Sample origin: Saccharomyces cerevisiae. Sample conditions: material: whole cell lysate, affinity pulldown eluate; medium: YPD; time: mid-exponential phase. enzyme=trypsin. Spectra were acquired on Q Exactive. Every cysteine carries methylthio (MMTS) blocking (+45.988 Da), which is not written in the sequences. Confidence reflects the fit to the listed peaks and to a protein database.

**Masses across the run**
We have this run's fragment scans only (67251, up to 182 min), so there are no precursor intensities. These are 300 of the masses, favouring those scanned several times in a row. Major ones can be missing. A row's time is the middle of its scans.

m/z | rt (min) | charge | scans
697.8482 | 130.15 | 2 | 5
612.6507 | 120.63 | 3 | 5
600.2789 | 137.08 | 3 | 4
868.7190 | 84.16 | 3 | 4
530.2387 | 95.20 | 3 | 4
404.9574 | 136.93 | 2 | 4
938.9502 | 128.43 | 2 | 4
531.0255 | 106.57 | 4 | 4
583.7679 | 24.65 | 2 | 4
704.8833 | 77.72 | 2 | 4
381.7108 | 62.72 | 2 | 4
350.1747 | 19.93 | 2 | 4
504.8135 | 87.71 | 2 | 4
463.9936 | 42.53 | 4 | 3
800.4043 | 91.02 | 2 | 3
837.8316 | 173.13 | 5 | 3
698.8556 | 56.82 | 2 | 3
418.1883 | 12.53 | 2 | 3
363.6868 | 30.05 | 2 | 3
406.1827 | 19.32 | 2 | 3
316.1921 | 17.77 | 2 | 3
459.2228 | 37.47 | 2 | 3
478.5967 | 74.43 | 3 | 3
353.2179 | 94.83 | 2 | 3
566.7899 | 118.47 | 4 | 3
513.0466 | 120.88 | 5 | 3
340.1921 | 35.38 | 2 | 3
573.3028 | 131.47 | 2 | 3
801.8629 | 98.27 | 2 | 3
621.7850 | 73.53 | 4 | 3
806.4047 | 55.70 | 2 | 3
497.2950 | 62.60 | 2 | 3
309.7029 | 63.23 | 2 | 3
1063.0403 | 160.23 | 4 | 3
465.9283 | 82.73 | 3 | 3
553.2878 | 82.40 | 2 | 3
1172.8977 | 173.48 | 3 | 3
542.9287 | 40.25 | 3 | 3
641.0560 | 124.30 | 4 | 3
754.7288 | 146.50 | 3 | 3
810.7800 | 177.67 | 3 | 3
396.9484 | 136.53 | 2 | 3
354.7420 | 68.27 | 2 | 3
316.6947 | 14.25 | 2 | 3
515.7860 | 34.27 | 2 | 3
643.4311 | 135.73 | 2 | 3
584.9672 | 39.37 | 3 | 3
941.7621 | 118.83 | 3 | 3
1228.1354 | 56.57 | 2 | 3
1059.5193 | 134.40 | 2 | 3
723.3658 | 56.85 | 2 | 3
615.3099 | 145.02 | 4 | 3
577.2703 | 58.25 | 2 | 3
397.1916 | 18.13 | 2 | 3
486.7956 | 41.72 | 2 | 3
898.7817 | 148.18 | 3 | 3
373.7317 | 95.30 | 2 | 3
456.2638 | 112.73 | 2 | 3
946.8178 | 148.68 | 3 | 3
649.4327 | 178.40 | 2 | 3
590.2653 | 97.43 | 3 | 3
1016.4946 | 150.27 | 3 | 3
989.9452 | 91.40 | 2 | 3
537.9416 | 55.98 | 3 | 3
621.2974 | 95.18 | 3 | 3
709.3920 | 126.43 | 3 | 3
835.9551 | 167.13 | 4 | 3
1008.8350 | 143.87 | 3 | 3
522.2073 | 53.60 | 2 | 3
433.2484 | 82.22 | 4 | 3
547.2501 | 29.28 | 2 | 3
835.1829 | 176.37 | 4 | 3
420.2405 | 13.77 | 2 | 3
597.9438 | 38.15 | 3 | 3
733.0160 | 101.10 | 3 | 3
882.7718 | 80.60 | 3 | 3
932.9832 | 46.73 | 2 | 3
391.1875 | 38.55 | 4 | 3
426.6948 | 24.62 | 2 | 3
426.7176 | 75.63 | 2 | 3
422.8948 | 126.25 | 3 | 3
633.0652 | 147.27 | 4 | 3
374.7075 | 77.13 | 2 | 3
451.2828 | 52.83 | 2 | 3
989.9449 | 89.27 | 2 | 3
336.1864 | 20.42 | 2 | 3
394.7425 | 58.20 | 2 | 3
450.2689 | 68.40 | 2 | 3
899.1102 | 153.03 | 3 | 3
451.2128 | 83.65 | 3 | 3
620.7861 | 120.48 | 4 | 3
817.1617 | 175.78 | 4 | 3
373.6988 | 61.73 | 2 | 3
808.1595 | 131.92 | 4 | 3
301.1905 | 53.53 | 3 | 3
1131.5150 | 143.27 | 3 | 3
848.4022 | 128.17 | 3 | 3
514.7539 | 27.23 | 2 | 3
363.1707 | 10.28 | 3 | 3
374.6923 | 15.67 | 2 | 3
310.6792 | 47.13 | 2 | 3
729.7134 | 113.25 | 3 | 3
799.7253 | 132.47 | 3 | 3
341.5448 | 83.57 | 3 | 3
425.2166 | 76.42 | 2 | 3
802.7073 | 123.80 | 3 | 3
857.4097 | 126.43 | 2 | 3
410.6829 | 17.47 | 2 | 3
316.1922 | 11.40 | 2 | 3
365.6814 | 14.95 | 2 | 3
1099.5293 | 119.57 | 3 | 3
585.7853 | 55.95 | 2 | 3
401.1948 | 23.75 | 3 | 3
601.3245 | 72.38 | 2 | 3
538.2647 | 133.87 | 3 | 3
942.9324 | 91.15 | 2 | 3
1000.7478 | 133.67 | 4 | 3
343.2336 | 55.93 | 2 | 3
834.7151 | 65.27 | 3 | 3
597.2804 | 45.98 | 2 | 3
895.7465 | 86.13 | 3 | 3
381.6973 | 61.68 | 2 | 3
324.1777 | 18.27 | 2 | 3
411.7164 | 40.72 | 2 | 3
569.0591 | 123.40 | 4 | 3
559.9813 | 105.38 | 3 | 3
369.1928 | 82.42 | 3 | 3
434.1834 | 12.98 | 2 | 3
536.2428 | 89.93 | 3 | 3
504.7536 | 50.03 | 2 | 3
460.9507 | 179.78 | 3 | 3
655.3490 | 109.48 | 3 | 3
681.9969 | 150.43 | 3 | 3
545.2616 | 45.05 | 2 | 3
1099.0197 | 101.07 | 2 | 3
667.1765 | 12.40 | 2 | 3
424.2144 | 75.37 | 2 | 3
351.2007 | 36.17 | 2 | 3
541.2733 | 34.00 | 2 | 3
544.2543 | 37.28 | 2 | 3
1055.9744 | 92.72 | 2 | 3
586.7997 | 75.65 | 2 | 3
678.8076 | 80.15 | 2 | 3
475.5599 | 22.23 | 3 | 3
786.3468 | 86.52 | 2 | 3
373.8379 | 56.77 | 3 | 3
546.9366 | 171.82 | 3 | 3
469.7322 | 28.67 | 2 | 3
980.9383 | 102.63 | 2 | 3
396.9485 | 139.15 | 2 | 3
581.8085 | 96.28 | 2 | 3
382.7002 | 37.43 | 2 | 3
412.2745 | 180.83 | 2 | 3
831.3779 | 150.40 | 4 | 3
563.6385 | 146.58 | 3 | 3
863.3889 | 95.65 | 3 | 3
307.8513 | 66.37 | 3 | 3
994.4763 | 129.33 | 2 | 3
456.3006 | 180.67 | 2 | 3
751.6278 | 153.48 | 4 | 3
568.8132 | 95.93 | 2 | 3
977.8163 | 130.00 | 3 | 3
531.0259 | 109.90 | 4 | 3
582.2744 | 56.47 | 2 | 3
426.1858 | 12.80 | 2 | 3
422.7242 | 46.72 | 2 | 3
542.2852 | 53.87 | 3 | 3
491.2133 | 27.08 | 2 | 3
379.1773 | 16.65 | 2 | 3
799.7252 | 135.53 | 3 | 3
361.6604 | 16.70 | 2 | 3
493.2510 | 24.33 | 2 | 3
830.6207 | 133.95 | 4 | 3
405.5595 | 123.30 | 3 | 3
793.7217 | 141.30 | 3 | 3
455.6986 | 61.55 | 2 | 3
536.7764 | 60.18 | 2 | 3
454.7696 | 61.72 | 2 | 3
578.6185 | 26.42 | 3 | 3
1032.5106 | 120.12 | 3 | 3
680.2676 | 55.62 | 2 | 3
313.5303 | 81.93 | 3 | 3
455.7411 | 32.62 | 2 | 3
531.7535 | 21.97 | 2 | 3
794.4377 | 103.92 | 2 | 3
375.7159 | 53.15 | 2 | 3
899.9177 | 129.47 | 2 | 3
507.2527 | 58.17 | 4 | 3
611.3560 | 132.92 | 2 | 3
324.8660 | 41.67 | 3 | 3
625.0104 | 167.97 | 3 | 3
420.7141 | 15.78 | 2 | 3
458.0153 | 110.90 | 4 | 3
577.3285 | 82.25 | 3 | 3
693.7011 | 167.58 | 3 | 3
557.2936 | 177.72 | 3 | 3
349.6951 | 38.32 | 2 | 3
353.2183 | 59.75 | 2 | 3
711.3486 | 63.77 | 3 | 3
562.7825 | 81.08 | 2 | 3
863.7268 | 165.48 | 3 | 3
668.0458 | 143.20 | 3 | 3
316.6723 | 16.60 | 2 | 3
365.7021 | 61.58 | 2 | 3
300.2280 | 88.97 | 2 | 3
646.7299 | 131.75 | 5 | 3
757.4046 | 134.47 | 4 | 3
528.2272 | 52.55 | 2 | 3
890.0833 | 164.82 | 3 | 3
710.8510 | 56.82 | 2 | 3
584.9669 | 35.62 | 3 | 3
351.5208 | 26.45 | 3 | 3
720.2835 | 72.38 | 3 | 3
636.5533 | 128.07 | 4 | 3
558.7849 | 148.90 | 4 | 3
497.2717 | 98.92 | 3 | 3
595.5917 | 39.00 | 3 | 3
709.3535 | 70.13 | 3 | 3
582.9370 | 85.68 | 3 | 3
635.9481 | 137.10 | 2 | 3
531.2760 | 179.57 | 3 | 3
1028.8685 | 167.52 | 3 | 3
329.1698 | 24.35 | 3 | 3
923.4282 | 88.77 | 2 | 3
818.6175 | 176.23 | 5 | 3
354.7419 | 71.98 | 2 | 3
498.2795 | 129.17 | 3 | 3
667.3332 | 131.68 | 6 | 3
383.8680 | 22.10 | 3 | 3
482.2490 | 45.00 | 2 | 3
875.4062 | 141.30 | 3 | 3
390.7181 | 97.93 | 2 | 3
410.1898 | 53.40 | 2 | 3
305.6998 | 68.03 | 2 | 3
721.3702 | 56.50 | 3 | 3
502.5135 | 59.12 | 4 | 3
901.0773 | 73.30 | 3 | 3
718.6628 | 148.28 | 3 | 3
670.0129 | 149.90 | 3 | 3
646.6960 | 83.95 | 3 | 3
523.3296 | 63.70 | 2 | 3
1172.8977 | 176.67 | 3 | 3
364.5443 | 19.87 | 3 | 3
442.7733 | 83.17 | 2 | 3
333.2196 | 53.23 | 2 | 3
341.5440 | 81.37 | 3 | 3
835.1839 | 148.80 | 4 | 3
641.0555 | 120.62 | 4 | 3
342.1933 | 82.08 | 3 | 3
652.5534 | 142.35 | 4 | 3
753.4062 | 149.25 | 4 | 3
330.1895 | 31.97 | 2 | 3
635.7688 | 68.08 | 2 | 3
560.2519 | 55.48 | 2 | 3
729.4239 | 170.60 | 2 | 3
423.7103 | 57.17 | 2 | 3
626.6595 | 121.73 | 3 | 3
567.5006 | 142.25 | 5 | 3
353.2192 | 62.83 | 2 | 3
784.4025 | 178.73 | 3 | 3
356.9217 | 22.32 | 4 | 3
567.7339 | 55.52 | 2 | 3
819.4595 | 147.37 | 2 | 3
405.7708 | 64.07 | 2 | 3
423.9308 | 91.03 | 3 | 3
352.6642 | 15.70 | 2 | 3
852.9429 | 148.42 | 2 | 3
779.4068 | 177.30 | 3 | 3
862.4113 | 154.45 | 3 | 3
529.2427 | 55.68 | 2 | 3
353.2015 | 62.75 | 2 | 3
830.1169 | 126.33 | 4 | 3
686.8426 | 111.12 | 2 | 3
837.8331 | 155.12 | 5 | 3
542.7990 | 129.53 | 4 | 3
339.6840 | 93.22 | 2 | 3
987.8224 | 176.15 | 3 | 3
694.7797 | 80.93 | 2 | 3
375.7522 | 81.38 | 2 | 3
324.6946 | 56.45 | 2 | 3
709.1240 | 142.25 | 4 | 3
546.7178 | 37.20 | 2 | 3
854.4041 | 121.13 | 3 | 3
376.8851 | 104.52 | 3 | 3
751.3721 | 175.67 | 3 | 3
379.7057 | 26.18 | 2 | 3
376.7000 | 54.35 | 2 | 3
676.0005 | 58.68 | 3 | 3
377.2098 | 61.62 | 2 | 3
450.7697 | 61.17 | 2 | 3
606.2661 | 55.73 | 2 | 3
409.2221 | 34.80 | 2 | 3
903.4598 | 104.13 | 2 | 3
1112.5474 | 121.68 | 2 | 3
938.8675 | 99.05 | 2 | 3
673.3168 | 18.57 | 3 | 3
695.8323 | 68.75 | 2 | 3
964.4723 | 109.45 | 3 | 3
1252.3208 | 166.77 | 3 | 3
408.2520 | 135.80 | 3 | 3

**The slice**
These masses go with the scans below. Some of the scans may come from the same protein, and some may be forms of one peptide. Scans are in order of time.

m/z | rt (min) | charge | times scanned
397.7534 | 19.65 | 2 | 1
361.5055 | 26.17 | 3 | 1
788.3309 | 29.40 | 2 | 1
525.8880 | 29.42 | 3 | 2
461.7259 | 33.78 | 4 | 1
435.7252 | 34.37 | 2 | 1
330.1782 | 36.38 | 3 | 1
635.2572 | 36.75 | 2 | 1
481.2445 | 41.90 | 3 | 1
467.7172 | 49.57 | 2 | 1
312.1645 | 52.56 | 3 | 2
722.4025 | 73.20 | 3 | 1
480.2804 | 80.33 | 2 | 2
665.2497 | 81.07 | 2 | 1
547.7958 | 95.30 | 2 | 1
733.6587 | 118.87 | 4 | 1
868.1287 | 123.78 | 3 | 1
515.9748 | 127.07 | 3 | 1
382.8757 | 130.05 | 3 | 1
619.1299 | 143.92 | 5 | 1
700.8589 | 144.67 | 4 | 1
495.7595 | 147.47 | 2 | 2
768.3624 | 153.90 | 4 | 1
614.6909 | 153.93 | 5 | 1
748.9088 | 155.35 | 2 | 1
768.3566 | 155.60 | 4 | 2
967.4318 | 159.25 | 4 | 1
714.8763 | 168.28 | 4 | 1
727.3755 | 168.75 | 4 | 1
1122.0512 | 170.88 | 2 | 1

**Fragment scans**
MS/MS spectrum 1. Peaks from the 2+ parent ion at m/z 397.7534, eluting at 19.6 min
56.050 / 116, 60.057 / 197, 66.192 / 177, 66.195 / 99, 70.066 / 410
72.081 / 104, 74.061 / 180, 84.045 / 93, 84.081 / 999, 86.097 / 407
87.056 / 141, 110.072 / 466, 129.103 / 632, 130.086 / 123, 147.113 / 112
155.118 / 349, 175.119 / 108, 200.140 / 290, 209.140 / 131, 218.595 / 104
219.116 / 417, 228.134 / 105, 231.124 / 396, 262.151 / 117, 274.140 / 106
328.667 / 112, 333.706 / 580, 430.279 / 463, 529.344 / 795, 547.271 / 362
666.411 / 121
Proposed sequence: KHVAALR (0.98)
From: Large ribosomal subunit protein uL6A (RPL9A, P05738) (or a close relative)
Annotated peaks: 84.081 immonium K-NH3, 529.344 y5, 333.706 y6++, 110.072 immonium H, 430.279 y4, 86.097 immonium L/I, 666.411 y6, 175.119 y1, 72.081 immonium V

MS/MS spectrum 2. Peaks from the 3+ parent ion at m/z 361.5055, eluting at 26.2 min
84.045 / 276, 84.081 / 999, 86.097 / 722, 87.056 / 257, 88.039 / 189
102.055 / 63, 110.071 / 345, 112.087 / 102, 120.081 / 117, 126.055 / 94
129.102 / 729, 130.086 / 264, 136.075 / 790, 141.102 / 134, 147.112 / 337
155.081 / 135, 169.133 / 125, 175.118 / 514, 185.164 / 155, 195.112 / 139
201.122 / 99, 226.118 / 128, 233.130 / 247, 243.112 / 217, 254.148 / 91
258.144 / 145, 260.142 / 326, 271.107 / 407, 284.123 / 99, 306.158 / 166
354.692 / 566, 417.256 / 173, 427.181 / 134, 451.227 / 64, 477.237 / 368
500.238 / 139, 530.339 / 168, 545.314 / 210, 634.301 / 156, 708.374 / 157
Proposed sequence: M[+15.9949]LSTDDKEK (0.90)
From: Acetyl-CoA carboxylase (ACC1, Q00955)
Annotated peaks: 84.081 immonium K-NH3, 129.102 y1-H2O, 86.097 immonium L/I, 147.112 y1, 260.142 y4++, 84.045 immonium E-H2O, 130.086 y1-NH3, 233.130 a2, 243.112 b2-H2O, 88.039 immonium D, 634.301 y5, 258.144 y2-H2O, 500.238 b5-CH4SO, 102.055 immonium E

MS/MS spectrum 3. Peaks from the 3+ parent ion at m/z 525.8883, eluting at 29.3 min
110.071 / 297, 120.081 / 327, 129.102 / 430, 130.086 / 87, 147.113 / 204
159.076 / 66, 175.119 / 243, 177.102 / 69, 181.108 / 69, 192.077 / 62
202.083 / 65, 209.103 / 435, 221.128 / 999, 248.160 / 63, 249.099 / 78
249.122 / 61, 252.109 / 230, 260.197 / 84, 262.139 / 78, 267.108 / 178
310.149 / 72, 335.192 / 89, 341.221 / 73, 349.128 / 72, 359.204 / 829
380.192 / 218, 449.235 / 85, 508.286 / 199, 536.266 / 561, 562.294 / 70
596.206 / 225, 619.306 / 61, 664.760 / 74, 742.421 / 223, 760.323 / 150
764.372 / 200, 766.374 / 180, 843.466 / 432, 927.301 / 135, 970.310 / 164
Proposed sequence: NHNDDTDDLSNSTK (0.99)
From: DNA-binding protein REB1 (REB1, P21538)
Annotated peaks: 536.266 y5, 129.102 y1-H2O, 110.071 immonium H, 252.109 b2, 596.206 b5, 147.113 y1, 764.372 y7, 927.301 b8, 335.192 y3, 130.086 y1-NH3, 449.235 y4, 349.128 b6++, 248.160 y2

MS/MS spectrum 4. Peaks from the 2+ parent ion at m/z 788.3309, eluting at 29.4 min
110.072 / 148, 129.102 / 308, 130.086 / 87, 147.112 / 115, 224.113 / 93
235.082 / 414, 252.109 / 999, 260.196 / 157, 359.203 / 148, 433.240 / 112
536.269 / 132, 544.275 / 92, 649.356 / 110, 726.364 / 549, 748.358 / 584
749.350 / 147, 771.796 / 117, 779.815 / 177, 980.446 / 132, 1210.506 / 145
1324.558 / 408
Same neutral mass as scan 3, at another charge and at about the same time. Shared peaks include scan 3's b2, y1 and y5.
Proposed sequence: NHNDDTDDLSNSTK (0.90)
From: DNA-binding protein REB1 (REB1, P21538)
Annotated peaks: 252.109 b2, 235.082 b2-NH3, 1324.558 y12, 129.102 y1-H2O, 779.815 parent-NH3++, 110.072 immonium H, 1210.506 y11, 536.269 y5, 980.446 y9, 147.112 y1, 649.356 y6, 224.113 a2, 130.086 y1-NH3

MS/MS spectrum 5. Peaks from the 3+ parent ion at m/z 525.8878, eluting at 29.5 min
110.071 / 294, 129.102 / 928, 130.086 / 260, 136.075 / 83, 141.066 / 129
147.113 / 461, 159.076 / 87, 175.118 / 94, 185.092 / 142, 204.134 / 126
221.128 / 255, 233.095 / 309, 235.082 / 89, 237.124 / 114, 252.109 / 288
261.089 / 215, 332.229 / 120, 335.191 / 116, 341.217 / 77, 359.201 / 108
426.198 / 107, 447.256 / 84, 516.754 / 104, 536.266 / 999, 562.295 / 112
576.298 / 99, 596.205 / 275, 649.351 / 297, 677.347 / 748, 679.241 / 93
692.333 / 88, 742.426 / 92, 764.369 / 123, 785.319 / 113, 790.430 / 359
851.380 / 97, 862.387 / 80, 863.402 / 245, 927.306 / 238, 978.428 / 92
Same precursor as scan 3 and at about the same time. Shared peaks include that scan's b2, b5, b8, y1, y3 and y5.
Proposed sequence: NHNDDTDDLSNSTK (0.99)
From: DNA-binding protein REB1 (REB1, P21538)
Annotated peaks: 536.266 y5, 129.102 y1-H2O, 147.113 y1, 649.351 y6, 110.071 immonium H, 252.109 b2, 596.205 b5, 130.086 y1-NH3, 927.306 b8, 335.191 y3, 679.241 b6-H2O, 235.082 b2-NH3

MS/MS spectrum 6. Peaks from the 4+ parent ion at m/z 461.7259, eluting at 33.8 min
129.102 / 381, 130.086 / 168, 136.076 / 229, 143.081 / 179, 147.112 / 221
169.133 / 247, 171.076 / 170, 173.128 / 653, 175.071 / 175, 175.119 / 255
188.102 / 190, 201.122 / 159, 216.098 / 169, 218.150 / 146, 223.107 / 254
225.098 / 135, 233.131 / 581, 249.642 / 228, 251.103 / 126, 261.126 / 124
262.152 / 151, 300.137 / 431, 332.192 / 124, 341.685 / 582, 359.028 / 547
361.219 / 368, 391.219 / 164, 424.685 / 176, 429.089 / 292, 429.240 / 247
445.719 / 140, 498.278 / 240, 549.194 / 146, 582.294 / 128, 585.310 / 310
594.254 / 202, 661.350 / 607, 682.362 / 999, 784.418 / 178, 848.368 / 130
Proposed sequence: NTGSNLHSHDVPSHVSR (0.99)
From: Dolichyl-phosphate-mannose--protein mannosyltransferase 6 (PMT6, P42934)
Annotated peaks: 682.362 y6, 341.685 y6++, 361.219 y3, 585.310 y5, 175.119 y1, 498.278 y4, 249.642 y4++, 188.102 a2, 216.098 b2, 391.219 y7++, 262.152 y2

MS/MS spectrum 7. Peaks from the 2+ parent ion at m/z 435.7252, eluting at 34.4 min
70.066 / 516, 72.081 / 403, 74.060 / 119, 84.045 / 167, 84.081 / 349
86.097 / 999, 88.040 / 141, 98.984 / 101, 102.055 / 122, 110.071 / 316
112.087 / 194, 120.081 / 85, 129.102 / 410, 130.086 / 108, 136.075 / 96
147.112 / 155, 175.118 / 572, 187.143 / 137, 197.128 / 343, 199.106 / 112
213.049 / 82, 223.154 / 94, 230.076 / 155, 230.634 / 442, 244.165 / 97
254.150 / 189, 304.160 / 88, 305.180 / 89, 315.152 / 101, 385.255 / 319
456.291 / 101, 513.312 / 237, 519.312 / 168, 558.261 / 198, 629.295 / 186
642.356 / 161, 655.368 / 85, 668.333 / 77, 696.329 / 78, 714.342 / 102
Proposed sequence: unidentified

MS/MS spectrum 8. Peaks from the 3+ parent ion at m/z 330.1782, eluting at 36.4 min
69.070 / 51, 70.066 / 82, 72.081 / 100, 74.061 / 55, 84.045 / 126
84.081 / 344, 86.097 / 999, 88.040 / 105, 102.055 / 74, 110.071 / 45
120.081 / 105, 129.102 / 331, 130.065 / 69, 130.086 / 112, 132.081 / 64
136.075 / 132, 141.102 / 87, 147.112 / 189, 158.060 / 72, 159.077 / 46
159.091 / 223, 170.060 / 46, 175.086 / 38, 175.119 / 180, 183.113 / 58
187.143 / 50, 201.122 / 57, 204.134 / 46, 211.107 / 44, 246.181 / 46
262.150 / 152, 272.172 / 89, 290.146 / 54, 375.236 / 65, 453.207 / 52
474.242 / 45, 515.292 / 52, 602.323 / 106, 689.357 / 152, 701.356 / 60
Proposed sequence: IWSSDRPK (0.98)
From: DNA-binding protein REB1 (REB1, P21538)
Annotated peaks: 86.097 immonium L/I, 84.081 immonium K-NH3, 129.102 y1-H2O, 159.091 immonium W, 147.112 y1, 689.357 y6, 130.086 y1-NH3, 602.323 y5, 88.040 immonium D, 272.172 a2, 70.066 immonium P, 74.061 y1++, 515.292 y4, 474.242 b4

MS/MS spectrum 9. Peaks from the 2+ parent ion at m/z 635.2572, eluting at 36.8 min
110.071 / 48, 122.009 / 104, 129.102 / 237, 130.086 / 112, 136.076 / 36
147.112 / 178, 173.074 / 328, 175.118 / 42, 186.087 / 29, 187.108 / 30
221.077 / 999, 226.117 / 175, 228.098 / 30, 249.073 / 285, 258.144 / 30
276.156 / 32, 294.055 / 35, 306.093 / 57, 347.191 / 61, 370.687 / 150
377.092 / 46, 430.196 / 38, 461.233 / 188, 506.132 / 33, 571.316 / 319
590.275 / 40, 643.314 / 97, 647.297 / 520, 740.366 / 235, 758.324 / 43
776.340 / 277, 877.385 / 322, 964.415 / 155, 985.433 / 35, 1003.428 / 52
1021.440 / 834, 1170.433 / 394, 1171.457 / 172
Proposed sequence: VCGSTEGENAEK (0.99)
From: Protein SCP160 (SCP160, P06105)
Annotated peaks: 221.077 a2, 1021.440 y10, 647.297 y6, 1170.433 y11, 877.385 y8, 249.073 b2, 776.340 y7, 129.102 y1-H2O, 461.233 y4, 147.112 y1, 964.415 y9, 130.086 y1-NH3, 347.191 y3, 306.093 b3, 1003.428 y10-H2O, 758.324 y7-H2O, 590.275 y5, 430.196 y8-H2O++, 294.055 internal-CGS, 276.156 y2, 258.144 y2-H2O, 186.087 internal-NA

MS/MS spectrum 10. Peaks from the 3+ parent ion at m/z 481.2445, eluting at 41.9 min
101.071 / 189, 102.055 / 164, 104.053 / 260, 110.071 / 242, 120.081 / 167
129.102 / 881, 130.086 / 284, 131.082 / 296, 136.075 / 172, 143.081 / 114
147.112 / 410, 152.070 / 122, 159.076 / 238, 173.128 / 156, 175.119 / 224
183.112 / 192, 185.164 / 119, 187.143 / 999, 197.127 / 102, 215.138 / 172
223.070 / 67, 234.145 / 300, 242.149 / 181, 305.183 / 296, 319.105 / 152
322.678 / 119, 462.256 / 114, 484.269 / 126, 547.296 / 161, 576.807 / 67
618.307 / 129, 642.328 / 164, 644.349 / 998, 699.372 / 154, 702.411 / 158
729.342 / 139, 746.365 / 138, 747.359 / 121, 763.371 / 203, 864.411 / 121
Proposed sequence: ASMANHQANLVASK (0.99)
From: Regulator of V-ATPase in vacuolar membrane protein 2 (RAV2, Q03956)
Annotated peaks: 129.102 y1-H2O, 147.112 y1, 234.145 y2, 305.183 y3, 131.082 a2, 130.086 y1-NH3, 104.053 immonium M, 110.071 immonium H, 159.076 b2, 101.071 immonium Q, 642.328 y12++, 702.411 y7, 484.269 y9++, 576.807 y11++

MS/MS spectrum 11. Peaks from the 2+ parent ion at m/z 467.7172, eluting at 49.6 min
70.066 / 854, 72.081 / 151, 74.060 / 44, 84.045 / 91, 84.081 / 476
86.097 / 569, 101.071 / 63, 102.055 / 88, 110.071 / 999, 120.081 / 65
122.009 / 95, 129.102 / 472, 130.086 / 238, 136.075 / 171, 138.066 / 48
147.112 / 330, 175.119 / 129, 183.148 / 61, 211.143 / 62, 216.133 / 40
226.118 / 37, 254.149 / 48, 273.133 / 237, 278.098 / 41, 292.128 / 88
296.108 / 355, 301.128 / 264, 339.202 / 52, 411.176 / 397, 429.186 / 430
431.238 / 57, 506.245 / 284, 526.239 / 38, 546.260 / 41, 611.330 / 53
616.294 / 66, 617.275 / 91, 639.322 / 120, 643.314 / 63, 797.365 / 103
Proposed sequence: HYQPLCK (0.99)
From: Acetyl-CoA carboxylase (ACC1, Q00955)
Annotated peaks: 110.071 immonium H, 70.066 immonium P, 86.097 immonium L/I, 84.081 immonium K-NH3, 129.102 y1-H2O, 429.186 b3, 411.176 b3-H2O, 296.108 y2, 147.112 y1, 506.245 y4, 301.128 b2, 130.086 y1-NH3, 273.133 a2, 136.075 immonium Y, 639.322 b5, 797.365 y6, 84.045 immonium Q-NH3, 617.275 y5-NH3, 292.128 internal-YQ, 101.071 immonium Q, 211.143 internal-PL, 183.148 internal-PL-CO, 611.330 a5, 339.202 internal-QPL, 278.098 y2-H2O, 526.239 b4, 226.118 internal-QP

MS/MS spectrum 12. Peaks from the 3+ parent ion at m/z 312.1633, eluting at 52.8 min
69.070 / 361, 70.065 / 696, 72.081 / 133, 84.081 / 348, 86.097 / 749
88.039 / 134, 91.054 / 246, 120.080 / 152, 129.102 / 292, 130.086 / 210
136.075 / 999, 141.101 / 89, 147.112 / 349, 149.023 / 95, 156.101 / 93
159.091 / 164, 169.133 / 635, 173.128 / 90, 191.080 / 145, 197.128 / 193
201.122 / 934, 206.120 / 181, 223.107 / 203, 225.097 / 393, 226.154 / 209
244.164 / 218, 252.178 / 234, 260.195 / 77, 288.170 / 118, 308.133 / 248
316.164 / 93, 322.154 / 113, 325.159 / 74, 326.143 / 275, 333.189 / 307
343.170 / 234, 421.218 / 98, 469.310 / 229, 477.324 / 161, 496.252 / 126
Proposed sequence: SHTIYWK (0.99)
From: Acetyl-CoA carboxylase (ACC1, Q00955)
Annotated peaks: 136.075 immonium Y, 86.097 immonium L/I, 225.097 b2, 147.112 y1, 84.081 immonium K-NH3, 333.189 y2, 129.102 y1-H2O, 326.143 b3, 308.133 b3-H2O, 130.086 y1-NH3, 159.091 immonium W, 496.252 y3, 421.218 b4-H2O, 316.164 y2-NH3

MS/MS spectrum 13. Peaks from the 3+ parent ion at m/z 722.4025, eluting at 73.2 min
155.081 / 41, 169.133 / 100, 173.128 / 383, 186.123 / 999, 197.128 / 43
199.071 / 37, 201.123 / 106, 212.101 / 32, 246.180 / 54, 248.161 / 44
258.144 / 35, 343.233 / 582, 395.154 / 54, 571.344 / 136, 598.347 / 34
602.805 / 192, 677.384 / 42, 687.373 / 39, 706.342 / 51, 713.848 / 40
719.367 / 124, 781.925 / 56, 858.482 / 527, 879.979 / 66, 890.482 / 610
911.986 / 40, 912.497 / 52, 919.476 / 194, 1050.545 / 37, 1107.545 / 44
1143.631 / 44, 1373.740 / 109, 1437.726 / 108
Proposed sequence: SLGKPGSM[+15.9949]HLRPIATPYPVK (0.90)
From: Acetyl-CoA carboxylase (ACC1, Q00955)
Annotated peaks: 186.123 internal-GK, 890.482 y16++, 343.233 y3, 858.482 y16-CH4SO++, 173.128 a2, 571.344 y10++, 1373.740 b13-NH3, 201.123 b2, 169.133 internal-PV-CO, 781.925 b15++, 246.180 y2, 197.128 internal-PV, 155.081 internal-PG, 911.986 b17++, 687.373 y6-NH3, 258.144 b3

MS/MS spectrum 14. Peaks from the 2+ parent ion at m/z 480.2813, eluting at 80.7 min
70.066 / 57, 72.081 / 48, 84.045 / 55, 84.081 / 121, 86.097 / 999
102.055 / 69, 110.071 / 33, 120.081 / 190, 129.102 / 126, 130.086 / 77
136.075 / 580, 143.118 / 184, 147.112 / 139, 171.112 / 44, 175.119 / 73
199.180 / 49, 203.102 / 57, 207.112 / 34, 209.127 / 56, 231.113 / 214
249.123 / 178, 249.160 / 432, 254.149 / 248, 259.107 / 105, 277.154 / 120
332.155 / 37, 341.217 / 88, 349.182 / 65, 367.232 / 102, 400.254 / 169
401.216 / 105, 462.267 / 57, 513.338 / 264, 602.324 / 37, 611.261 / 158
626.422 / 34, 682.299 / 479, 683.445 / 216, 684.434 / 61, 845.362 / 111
Proposed sequence: not identified

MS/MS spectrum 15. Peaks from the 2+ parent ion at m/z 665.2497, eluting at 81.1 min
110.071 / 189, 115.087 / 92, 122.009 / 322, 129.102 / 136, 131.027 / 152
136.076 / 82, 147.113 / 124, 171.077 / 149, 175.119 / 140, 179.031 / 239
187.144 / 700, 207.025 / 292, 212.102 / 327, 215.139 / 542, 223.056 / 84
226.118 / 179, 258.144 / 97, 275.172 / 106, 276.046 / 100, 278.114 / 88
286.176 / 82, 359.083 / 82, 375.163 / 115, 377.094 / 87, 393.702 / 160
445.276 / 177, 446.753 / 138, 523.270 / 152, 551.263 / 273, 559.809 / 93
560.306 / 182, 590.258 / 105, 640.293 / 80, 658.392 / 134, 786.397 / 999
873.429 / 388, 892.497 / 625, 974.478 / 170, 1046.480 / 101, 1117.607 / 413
Proposed sequence: GCCTSPEDGLQK (0.99)
From: Acetyl-CoA carboxylase (ACC1, Q00955)
Annotated peaks: 786.397 y7, 873.429 y8, 207.025 b2, 179.031 a2, 560.306 y5, 445.276 y4, 974.478 y9, 393.702 y7++, 129.102 y1-H2O, 147.113 y1, 275.172 y2, 258.144 y2-NH3, 640.293 internal-PEDGLQ
Probable co-eluting peptide: TLAPNYTNPQPHAVLAER (3+), giving 175.119 y1, 215.139 b2, 286.176 b3, 658.392 y6, 892.497 y8, 1117.607 y10

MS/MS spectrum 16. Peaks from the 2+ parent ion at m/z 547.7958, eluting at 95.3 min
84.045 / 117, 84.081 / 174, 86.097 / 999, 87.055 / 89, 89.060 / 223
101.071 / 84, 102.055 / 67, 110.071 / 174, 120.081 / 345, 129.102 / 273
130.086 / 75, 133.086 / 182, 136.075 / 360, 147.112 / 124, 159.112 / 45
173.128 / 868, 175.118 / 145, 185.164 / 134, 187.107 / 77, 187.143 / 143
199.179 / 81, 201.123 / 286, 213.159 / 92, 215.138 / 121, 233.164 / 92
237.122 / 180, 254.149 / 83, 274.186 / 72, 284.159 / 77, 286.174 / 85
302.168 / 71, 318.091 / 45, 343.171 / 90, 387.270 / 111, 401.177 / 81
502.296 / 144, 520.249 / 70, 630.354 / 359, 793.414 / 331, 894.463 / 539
Proposed sequence: SLTYQDLVR (0.99)
From: MIOREX complex component 12 (MRX12, P47084)
Annotated peaks: 86.097 immonium L/I, 173.128 a2, 894.463 y7, 136.075 immonium Y, 630.354 y5, 793.414 y6, 201.123 b2, 175.118 y1, 502.296 y4, 187.143 internal-LT-CO, 185.164 internal-LV-CO, 215.138 internal-LT, 84.045 immonium Q-NH3, 387.270 y3, 213.159 internal-LV, 101.071 immonium Q, 284.159 b3-H2O, 274.186 y2, 302.168 b3

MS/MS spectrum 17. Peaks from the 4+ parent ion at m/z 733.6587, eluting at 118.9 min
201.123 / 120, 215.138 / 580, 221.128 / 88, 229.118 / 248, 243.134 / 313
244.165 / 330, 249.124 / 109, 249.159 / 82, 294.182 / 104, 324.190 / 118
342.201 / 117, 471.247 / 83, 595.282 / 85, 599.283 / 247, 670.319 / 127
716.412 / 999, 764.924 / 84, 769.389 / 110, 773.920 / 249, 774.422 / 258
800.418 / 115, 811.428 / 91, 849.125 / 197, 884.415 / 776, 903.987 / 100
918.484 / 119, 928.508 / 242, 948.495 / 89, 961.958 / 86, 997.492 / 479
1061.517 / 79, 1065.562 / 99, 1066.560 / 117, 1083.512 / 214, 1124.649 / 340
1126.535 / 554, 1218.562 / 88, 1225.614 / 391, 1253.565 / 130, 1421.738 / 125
Proposed sequence: SLGKPGSMHLRPIATPYPVKEWLQPK picked at isotope +1 (0.90)
From: Acetyl-CoA carboxylase (ACC1, Q00955)
Annotated peaks: 1124.649 y9, 244.165 y2, 774.422 b15++ iso1, 773.920 b15++, 928.508 y7, 849.125 y22+++, 201.123 b2, 800.418 y6, 903.987 b17++, 764.924 b15-H2O++

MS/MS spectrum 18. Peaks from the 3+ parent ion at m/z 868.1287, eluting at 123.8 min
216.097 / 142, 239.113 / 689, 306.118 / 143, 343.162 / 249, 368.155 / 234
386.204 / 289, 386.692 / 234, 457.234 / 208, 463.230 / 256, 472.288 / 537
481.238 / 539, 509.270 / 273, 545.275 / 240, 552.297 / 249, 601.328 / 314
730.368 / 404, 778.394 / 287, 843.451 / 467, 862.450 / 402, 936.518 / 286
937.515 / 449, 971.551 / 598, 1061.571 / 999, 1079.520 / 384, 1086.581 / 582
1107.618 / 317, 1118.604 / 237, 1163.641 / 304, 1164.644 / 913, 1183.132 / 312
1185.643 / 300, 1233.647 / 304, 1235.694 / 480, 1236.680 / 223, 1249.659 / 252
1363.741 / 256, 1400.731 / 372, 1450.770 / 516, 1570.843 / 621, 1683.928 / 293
Proposed sequence: HTELPGHFIGLNTVDKLEESPLR (0.99)
From: Acetyl-CoA carboxylase (ACC1, Q00955)
Annotated peaks: 1061.571 y19++, 239.113 b2, 1570.843 y14, 971.551 y8, 1086.581 y9, 481.238 b4, 472.288 y4, 843.451 y7, 730.368 y6, 862.450 parent-NH3+++, 1400.731 y12, 601.328 y5, 1185.643 y10, 1683.928 y15, 386.204 internal-GLNT, 463.230 b4-H2O, 545.275 b10++, 386.692 b7++, 368.155 b3, 216.097 internal-NT

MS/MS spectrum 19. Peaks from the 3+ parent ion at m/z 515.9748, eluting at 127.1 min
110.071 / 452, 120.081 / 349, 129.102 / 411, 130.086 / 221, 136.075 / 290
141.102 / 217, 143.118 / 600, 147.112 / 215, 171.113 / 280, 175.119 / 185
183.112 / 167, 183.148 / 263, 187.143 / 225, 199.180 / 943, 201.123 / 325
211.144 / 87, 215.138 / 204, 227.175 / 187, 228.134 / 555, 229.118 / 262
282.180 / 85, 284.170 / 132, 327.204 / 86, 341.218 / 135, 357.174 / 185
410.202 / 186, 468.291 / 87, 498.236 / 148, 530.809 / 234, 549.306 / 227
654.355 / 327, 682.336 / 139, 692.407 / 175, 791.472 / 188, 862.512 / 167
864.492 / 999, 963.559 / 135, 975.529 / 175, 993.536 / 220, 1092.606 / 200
Proposed sequence: LLGAVVEPLADIAHK (0.90)
From: Acetyl-CoA carboxylase (ACC1, Q00955)
Annotated peaks: 864.492 y8, 199.180 a2, 228.134 internal-GAV, 110.071 immonium H, 129.102 y1-H2O, 654.355 y6, 130.086 y1-NH3, 993.536 y9, 147.112 y1, 1092.606 y10, 227.175 b2, 975.529 y9-H2O, 341.218 internal-LGAV, 284.170 y2, 468.291 y4, 327.204 internal-GAVV, 282.180 internal-PLA

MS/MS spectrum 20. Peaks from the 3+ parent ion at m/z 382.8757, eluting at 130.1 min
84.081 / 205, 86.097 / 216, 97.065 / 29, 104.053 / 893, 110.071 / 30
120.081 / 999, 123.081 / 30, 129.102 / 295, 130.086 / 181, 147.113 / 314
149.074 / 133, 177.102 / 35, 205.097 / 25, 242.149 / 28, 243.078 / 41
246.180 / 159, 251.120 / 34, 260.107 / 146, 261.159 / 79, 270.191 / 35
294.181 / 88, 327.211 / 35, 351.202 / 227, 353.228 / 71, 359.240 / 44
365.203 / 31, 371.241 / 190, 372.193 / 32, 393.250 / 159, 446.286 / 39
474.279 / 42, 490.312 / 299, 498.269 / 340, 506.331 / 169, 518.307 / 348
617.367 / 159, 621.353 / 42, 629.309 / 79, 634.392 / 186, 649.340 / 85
Proposed sequence: RITFMFGFK (0.99)
From: Acetyl-CoA carboxylase (ACC1, Q00955)
Annotated peaks: 120.081 immonium F, 104.053 immonium M, 518.307 b4, 498.269 y4, 147.113 y1, 490.312 a4, 129.102 y1-H2O, 351.202 y3, 86.097 immonium L/I, 84.081 immonium K-NH3, 371.241 b3, 130.086 y1-NH3, 294.181 y2, 649.340 b5, 629.309 y5, 353.228 b3-H2O, 621.353 a5, 270.191 b2, 177.102 internal-FG-CO, 205.097 internal-FG

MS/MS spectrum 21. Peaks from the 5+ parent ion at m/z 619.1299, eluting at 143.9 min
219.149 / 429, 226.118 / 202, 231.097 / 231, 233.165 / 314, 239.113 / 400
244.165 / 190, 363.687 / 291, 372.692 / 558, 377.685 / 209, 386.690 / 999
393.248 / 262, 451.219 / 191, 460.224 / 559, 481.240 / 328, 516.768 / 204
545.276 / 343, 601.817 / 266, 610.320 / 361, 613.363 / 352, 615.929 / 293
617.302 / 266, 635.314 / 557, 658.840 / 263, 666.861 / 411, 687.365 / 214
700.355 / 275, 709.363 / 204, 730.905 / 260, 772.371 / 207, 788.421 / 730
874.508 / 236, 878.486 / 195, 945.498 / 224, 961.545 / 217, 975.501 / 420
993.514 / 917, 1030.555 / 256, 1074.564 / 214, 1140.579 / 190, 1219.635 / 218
Compared with scan 18, the neutral mass is about 489.25 Da heavier. The peaks in common include scan 18's b2, b4, b7++ and b10++. Shifted by that mass: that scan's y4 to 961.545 (y8 here), y6 to 1219.635 (y10 here).
Proposed sequence: HTELPGHFIGLNTVDKLEESPLRDFVK (0.99)
From: Acetyl-CoA carboxylase (ACC1, Q00955)
Annotated peaks: 386.690 b7++, 788.421 y13++, 460.224 b8++, 635.314 b6, 666.861 y11++, 239.113 b2, 610.320 y10++, 545.276 b10++, 481.240 b4, 700.355 b13-H2O++, 601.817 b11++, 617.302 b6-H2O, 658.840 b12++, 393.248 y3, 730.905 y12++, 1030.555 y18++, 874.508 y7, 231.097 internal-TE, 945.498 y16++, 1219.635 y10, 961.545 y8, 687.365 y18+++, 377.685 b7-H2O++, 772.371 b7, 516.768 b9++, 709.363 b13++, 451.219 b8-H2O++

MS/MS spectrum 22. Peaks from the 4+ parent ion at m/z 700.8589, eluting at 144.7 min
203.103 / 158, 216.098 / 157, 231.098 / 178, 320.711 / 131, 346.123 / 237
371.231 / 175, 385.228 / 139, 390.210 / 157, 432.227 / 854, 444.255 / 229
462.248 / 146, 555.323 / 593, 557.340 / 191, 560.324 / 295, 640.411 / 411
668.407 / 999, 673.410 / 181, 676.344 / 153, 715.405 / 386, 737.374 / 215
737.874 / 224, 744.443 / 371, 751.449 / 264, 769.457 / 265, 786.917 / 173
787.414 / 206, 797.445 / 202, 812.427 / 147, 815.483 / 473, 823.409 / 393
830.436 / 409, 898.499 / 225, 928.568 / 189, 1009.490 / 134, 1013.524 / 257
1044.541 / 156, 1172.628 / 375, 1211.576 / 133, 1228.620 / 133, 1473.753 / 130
Proposed sequence: LRDLGITEDSQVDWDELAALKPGMK (0.99)
From: DNA-binding protein REB1 (REB1, P21538)
Annotated peaks: 668.407 b6, 432.227 y4, 555.323 b5, 815.483 y8, 640.411 a6, 1172.628 y11, 744.443 y7, 560.324 y5, 769.457 b7, 751.449 b7-H2O, 1013.524 b9, 346.123 internal-TED, 898.499 b8, 737.874 y13++ iso1, 737.374 y13++, 787.414 y14++ iso1, 928.568 y9, 673.410 y6, 231.098 internal-TE, 786.917 y14++, 203.103 internal-TE-CO, 216.098 internal-SQ, 385.228 b7++, 1211.576 b11-NH3, 1228.620 b11, 1473.753 y13

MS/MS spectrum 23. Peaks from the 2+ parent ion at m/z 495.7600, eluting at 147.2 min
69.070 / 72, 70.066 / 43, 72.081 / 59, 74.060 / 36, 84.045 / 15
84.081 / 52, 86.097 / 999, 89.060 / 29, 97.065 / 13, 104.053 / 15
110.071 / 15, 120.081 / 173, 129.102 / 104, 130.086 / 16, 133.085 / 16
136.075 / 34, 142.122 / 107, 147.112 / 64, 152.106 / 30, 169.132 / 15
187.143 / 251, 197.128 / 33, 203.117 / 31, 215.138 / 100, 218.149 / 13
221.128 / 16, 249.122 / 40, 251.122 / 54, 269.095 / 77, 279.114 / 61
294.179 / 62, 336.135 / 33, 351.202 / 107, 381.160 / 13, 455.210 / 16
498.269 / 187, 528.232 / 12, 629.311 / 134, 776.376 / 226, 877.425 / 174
Relative to scan 20, this peptide measures about 156.10 Da lighter. The peaks in common include that scan's y1, y2, y3, y4 and y5. Shifted by that mass: scan 20's b3 to 215.138 (b2 here).
Proposed sequence: ITFMFGFK (0.99)
From: Acetyl-CoA carboxylase (ACC1, Q00955)
Annotated peaks: 86.097 immonium L/I, 187.143 a2, 776.376 y6, 498.269 y4, 877.425 y7, 120.081 immonium F, 629.311 y5, 351.202 y3, 129.102 y1-H2O, 215.138 b2, 147.112 y1, 294.179 y2, 279.114 internal-FM, 251.122 internal-FM-CO, 84.081 immonium K-NH3, 249.122 internal-TF, 74.060 immonium T, 336.135 internal-MFG, 197.128 b2-H2O, 130.086 y1-NH3, 221.128 internal-TF-CO, 104.053 immonium M

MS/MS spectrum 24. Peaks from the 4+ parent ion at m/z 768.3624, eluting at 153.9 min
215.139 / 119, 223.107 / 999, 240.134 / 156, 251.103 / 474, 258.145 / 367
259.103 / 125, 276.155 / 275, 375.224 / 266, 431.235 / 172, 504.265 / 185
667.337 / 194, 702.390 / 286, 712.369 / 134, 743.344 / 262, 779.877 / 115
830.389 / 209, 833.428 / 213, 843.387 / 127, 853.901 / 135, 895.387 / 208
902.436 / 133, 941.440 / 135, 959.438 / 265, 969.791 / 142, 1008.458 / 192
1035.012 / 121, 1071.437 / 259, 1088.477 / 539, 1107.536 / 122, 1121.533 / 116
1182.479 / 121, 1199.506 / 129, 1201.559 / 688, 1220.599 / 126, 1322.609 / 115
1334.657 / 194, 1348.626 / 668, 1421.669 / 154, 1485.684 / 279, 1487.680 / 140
Proposed sequence: YSNGLEAHEHSIFVHFLEEYYEVEK picked at isotope +1 (0.80); alternatively YSN[+0.9840]GLEAHEHSIFVHFLEEYYEVEK (0.15)
Either deamidation, or the instrument picked a heavier isotope.
From: Acetyl-CoA carboxylase (ACC1, Q00955)
Annotated peaks for the first candidate: 223.107 a2, 1201.559 y9, 1348.626 y10, 1088.477 y8, 251.103 b2, 258.145 y2-H2O, 1485.684 b13, 276.155 y2, 375.224 y3, 959.438 y7, 743.344 b13++, 1071.437 y8-NH3, 830.389 y6, 667.337 y5, 504.265 y4, 941.440 y7-H2O, 902.436 y22+++, 259.103 internal-SNG, 1035.012 y16++

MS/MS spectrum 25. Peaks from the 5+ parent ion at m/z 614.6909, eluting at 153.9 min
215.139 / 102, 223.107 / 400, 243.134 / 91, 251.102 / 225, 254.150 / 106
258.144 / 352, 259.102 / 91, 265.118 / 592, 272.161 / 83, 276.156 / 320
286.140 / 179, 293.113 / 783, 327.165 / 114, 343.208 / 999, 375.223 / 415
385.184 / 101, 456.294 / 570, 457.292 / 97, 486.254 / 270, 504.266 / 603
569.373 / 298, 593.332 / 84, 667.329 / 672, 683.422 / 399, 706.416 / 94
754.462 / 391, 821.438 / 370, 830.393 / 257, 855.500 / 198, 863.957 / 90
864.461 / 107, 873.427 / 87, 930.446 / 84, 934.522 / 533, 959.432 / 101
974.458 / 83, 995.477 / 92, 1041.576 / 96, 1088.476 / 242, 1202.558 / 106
Proposed sequence: YSNGLEAHEHSIFVHFLEEYYEVEK (0.90)
From: Acetyl-CoA carboxylase (ACC1, Q00955)
Annotated peaks: 667.329 y5, 504.266 y4, 375.223 y3, 223.107 a2, 258.144 y2-H2O, 276.156 y2, 486.254 y4-H2O, 830.393 y6, 1088.476 y8, 251.102 b2, 959.432 y7, 259.102 internal-SNG

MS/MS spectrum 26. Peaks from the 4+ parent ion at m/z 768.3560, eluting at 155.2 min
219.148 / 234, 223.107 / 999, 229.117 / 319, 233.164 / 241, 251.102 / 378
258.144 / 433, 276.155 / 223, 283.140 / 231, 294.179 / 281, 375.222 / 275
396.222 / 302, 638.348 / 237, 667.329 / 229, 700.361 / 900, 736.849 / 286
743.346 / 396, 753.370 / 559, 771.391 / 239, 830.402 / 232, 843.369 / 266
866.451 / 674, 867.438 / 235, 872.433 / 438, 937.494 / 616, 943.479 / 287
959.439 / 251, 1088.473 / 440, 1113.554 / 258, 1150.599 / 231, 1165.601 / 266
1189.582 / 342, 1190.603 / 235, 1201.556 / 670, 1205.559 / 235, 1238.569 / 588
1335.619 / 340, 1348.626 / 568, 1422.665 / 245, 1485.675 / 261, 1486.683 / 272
Relative to scan 25, this peptide measures about 0.98 Da heavier. Recurring here: that scan's b2, y2, y3, y5, y6, y7 and y8.
Proposed sequence: YSN[+0.9840]GLEAHEHSIFVHFLEEYYEVEK (0.75)
From: Acetyl-CoA carboxylase (ACC1, Q00955), if the peptide is right
Annotated peaks: 223.107 a2, 1201.556 y9, 1348.626 y10, 1088.473 y8, 258.144 y2-H2O, 743.346 y11++, 251.102 b2, 375.222 y3, 1486.683 y11 iso1, 1485.675 y11, 959.439 y7, 830.402 y6, 667.329 y5, 276.155 y2

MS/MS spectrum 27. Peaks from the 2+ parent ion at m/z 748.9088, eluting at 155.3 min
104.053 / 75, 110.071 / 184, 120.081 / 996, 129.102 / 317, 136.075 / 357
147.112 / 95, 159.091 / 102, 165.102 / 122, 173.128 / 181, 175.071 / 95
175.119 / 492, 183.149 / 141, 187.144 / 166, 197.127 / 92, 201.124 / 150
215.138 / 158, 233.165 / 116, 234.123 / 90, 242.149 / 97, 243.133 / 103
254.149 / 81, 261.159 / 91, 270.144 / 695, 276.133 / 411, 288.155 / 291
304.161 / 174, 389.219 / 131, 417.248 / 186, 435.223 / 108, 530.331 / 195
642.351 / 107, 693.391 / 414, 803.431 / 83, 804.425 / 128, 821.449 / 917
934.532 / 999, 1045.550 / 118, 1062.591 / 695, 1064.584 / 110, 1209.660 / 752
Proposed sequence: SSIFQIQYLIER (0.99)
From: Chromatin structure-remodeling complex protein RSC3 (RSC3, Q06639)
Annotated peaks: 934.532 y7, 120.081 immonium F, 821.449 y6, 1209.660 y9, 270.144 b3-H2O, 1062.591 y8, 175.119 y1, 693.391 y5, 276.133 internal-FQ, 136.075 immonium Y, 288.155 b3, 530.331 y4, 417.248 y3, 173.128 internal-SI-CO, 304.161 y2, 215.138 internal-IE-CO, 201.124 internal-SI, 389.219 internal-IFQ, 804.425 b7, 233.165 internal-IF-CO, 435.223 b4, 243.133 internal-IE, 242.149 internal-QI, 175.071 b2, 261.159 internal-IF, 803.431 y6-H2O

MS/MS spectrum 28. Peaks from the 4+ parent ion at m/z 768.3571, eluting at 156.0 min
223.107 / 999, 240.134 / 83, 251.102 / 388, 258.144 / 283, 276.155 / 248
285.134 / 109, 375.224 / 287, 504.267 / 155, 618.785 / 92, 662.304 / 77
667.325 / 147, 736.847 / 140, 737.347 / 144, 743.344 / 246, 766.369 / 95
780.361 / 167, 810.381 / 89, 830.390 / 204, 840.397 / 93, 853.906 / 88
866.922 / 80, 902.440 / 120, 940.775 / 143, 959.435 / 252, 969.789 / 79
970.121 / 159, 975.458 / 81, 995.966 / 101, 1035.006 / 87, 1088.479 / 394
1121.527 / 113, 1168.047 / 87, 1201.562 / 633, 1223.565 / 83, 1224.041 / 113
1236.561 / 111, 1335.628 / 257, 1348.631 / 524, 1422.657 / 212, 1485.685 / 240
Compared with scan 25, this peptide measures about 0.98 Da heavier. Recurring here: that scan's b2, y2, y3, y4, y5, y6, y7 and y8.
Proposed sequence: YSN[+0.9840]GLEAHEHSIFVHFLEEYYEVEK (0.90)
From: Acetyl-CoA carboxylase (ACC1, Q00955)
Annotated peaks: 223.107 a2, 1201.562 y9, 1348.631 y10, 1088.479 y8, 251.102 b2, 375.224 y3, 258.144 y2-H2O, 959.435 y7, 276.155 y2, 743.344 y11++, 1485.685 y11, 830.390 y6, 970.121 y24+++ iso1, 504.267 y4, 667.325 y5, 940.775 y23+++, 902.440 y22+++, 285.134 internal-HF, 1035.006 y16++, 1168.047 y18++, 969.789 y24+++

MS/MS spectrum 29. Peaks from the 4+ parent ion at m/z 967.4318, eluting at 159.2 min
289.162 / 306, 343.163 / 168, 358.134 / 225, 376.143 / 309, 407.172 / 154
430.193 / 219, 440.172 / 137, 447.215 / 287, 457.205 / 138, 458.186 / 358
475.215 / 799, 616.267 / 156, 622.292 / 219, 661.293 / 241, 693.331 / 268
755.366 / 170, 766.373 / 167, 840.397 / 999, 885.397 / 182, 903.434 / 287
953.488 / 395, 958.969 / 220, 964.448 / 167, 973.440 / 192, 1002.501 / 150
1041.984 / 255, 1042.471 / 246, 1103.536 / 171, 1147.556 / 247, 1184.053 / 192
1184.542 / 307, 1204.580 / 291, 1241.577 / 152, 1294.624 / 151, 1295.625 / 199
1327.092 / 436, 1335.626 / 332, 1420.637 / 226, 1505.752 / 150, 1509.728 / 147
Proposed sequence: SSSNVWGYFSVGNN[+0.9840]GNIHSFSDSQFGHIFAFGENR (0.65); alternatively SSSNVWGYFSVGNNGN[+0.9840]IHSFSDSQFGHIFAFGENR (0.15); alternatively SSSNVWGYFSVGN[+0.9840]NGNIHSFSDSQFGHIFAFGENR (0.05)
Same sequence; the site is what is uncertain.
From: Acetyl-CoA carboxylase (ACC1, Q00955)
Annotated peaks for the first candidate: 840.397 y7, 475.215 b5, 1327.092 y24++, 953.488 y8, 458.186 b5-NH3, 376.143 b4, 289.162 y2, 693.331 y6, 1041.984 y18++, 1147.556 y10, 661.293 b6, 358.134 b4-H2O, 622.292 y5, 1295.625 y11 iso1, 1184.053 y21++, 973.440 y17++, 755.366 y13++, 964.448 y17-H2O++, 407.172 internal-WGY, 1241.577 y22++, 1294.624 y11, 1509.728 y13, 457.205 b5-H2O

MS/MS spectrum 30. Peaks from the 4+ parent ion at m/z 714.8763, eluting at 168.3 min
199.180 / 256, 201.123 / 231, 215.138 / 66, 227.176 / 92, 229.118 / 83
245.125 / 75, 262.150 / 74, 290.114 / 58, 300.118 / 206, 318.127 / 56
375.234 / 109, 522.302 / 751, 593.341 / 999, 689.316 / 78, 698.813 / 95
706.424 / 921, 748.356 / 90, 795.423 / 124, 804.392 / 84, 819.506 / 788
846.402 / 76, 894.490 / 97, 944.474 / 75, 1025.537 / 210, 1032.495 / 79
Proposed sequence: EKDKYTDLAESDVLTESLILAFLSR (0.90)
From: MIOREX complex component 12 (MRX12, P47084)
Annotated peaks: 593.341 y5, 706.424 y6, 819.506 y7, 522.302 y4, 199.180 internal-LI-CO, 201.123 internal-SL, 300.118 internal-TES-H2O, 375.234 y3, 227.176 internal-LI, 748.356 b6-NH3, 804.392 b14++, 229.118 internal-DL, 689.316 b12-H2O++, 846.402 b15-NH3++, 245.125 y2-NH3, 262.150 y2, 215.138 internal-LT, 318.127 internal-TES

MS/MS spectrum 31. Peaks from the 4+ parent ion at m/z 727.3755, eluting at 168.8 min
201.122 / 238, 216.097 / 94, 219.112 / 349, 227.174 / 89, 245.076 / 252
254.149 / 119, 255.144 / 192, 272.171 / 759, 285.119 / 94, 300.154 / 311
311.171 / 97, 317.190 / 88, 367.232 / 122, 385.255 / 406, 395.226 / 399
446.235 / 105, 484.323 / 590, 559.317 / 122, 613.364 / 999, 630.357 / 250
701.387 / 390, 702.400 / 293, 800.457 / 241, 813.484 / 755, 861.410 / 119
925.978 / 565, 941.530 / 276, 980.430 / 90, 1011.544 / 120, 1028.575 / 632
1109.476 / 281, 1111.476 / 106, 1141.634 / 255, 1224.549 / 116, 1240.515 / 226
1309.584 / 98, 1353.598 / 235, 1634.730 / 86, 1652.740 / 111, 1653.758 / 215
Proposed sequence: EGILMAVDHLDDVDEILSQSLEVIPR (0.90)
From: Acetyl-CoA carboxylase (ACC1, Q00955)
Annotated peaks: 613.364 y5, 272.171 y2, 813.484 y7, 1028.575 y9, 484.323 y4, 385.255 y3, 395.226 b4-H2O, 300.154 b3, 941.530 y8, 245.076 internal-DE, 201.122 internal-LS, 255.144 y2-NH3, 1011.544 y9-NH3, 1652.740 b15, 216.097 internal-SQ, 227.174 internal-IL, 1634.730 b15-H2O

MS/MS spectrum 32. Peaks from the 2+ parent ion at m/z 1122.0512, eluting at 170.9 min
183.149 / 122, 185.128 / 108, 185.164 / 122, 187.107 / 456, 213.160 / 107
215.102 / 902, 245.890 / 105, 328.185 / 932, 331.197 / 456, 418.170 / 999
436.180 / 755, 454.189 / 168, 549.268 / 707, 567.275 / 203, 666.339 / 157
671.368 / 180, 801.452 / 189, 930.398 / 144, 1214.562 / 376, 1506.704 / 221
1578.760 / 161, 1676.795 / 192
Proposed sequence: [-17.0265]-QPGSTIVAGDIMAIMTLDDPSK (0.60)
From: Acetyl-CoA carboxylase (ACC1, Q00955), if the peptide is right
Annotated peaks: 436.180 b5-H2O, 549.268 b6-H2O, 331.197 y3, 1506.704 y14, 567.275 b6, 1676.795 y16, 454.189 b5, 666.339 b7

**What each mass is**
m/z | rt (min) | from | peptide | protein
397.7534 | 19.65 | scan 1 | KHVAALR | RPL9A (or a close relative)
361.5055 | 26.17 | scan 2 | M[+15.9949]LSTDDKEK | ACC1
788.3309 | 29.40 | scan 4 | NHNDDTDDLSNSTK | REB1
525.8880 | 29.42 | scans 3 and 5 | NHNDDTDDLSNSTK | REB1
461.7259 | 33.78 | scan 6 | NTGSNLHSHDVPSHVSR | PMT6
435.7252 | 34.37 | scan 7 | no label | -
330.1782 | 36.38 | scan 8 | IWSSDRPK | REB1
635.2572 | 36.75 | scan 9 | VCGSTEGENAEK | SCP160
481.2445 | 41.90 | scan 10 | ASMANHQANLVASK | RAV2
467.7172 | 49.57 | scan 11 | HYQPLCK | ACC1
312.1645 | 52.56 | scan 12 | SHTIYWK | ACC1
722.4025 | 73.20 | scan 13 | SLGKPGSM[+15.9949]HLRPIATPYPVK | ACC1
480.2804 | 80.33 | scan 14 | no label | -
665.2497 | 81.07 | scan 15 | GCCTSPEDGLQK | ACC1
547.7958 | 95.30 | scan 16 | SLTYQDLVR | MRX12
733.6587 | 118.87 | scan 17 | SLGKPGSMHLRPIATPYPVKEWLQPK picked at isotope +1 | ACC1
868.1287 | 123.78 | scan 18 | HTELPGHFIGLNTVDKLEESPLR | ACC1
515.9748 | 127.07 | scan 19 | LLGAVVEPLADIAHK | ACC1
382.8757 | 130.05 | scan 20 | RITFMFGFK | ACC1
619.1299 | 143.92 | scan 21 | HTELPGHFIGLNTVDKLEESPLRDFVK | ACC1
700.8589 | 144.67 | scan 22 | LRDLGITEDSQVDWDELAALKPGMK | REB1
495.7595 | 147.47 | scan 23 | ITFMFGFK | ACC1
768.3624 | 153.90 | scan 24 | YSNGLEAHEHSIFVHFLEEYYEVEK picked at isotope +1 (uncertain) | ACC1
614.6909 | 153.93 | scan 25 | YSNGLEAHEHSIFVHFLEEYYEVEK | ACC1
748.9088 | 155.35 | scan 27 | SSIFQIQYLIER | RSC3
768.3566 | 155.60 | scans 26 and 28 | YSN[+0.9840]GLEAHEHSIFVHFLEEYYEVEK | ACC1
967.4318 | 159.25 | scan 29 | SSSNVWGYFSVGNN[+0.9840]GNIHSFSDSQFGHIFAFGENR (site uncertain) | ACC1
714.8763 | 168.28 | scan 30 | EKDKYTDLAESDVLTESLILAFLSR | MRX12
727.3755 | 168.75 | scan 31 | EGILMAVDHLDDVDEILSQSLEVIPR | ACC1
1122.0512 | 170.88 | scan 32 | [-17.0265]-QPGSTIVAGDIMAIMTLDDPSK (uncertain) | ACC1, if the peptide is right

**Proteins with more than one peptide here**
- Scans 2, 11, 12, 13, 15, 17, 18, 19, 20, 21, 23, 24, 25, 28, 29 and 31: 14 peptides of Acetyl-CoA carboxylase (ACC1, Q00955). These scans cover residues 25-51, 230-241, 482-516, 671-677, 899-938, 988-994, 1174-1199, 1260-1268, 1471-1496 and 2219-2227 of its 2233 residues. Scans 26 and 32 may belong here too.
- Scans 3, 4, 5, 8 and 22: 3 peptides of DNA-binding protein REB1 (REB1, P21538). These scans cover residues 302-315, 435-442 and 740-764 of its 810 residues.
- Scans 16 and 30: 2 peptides of MIOREX complex component 12 (MRX12, P47084). These scans cover residues 167-175 and 436-460 of its 519 residues.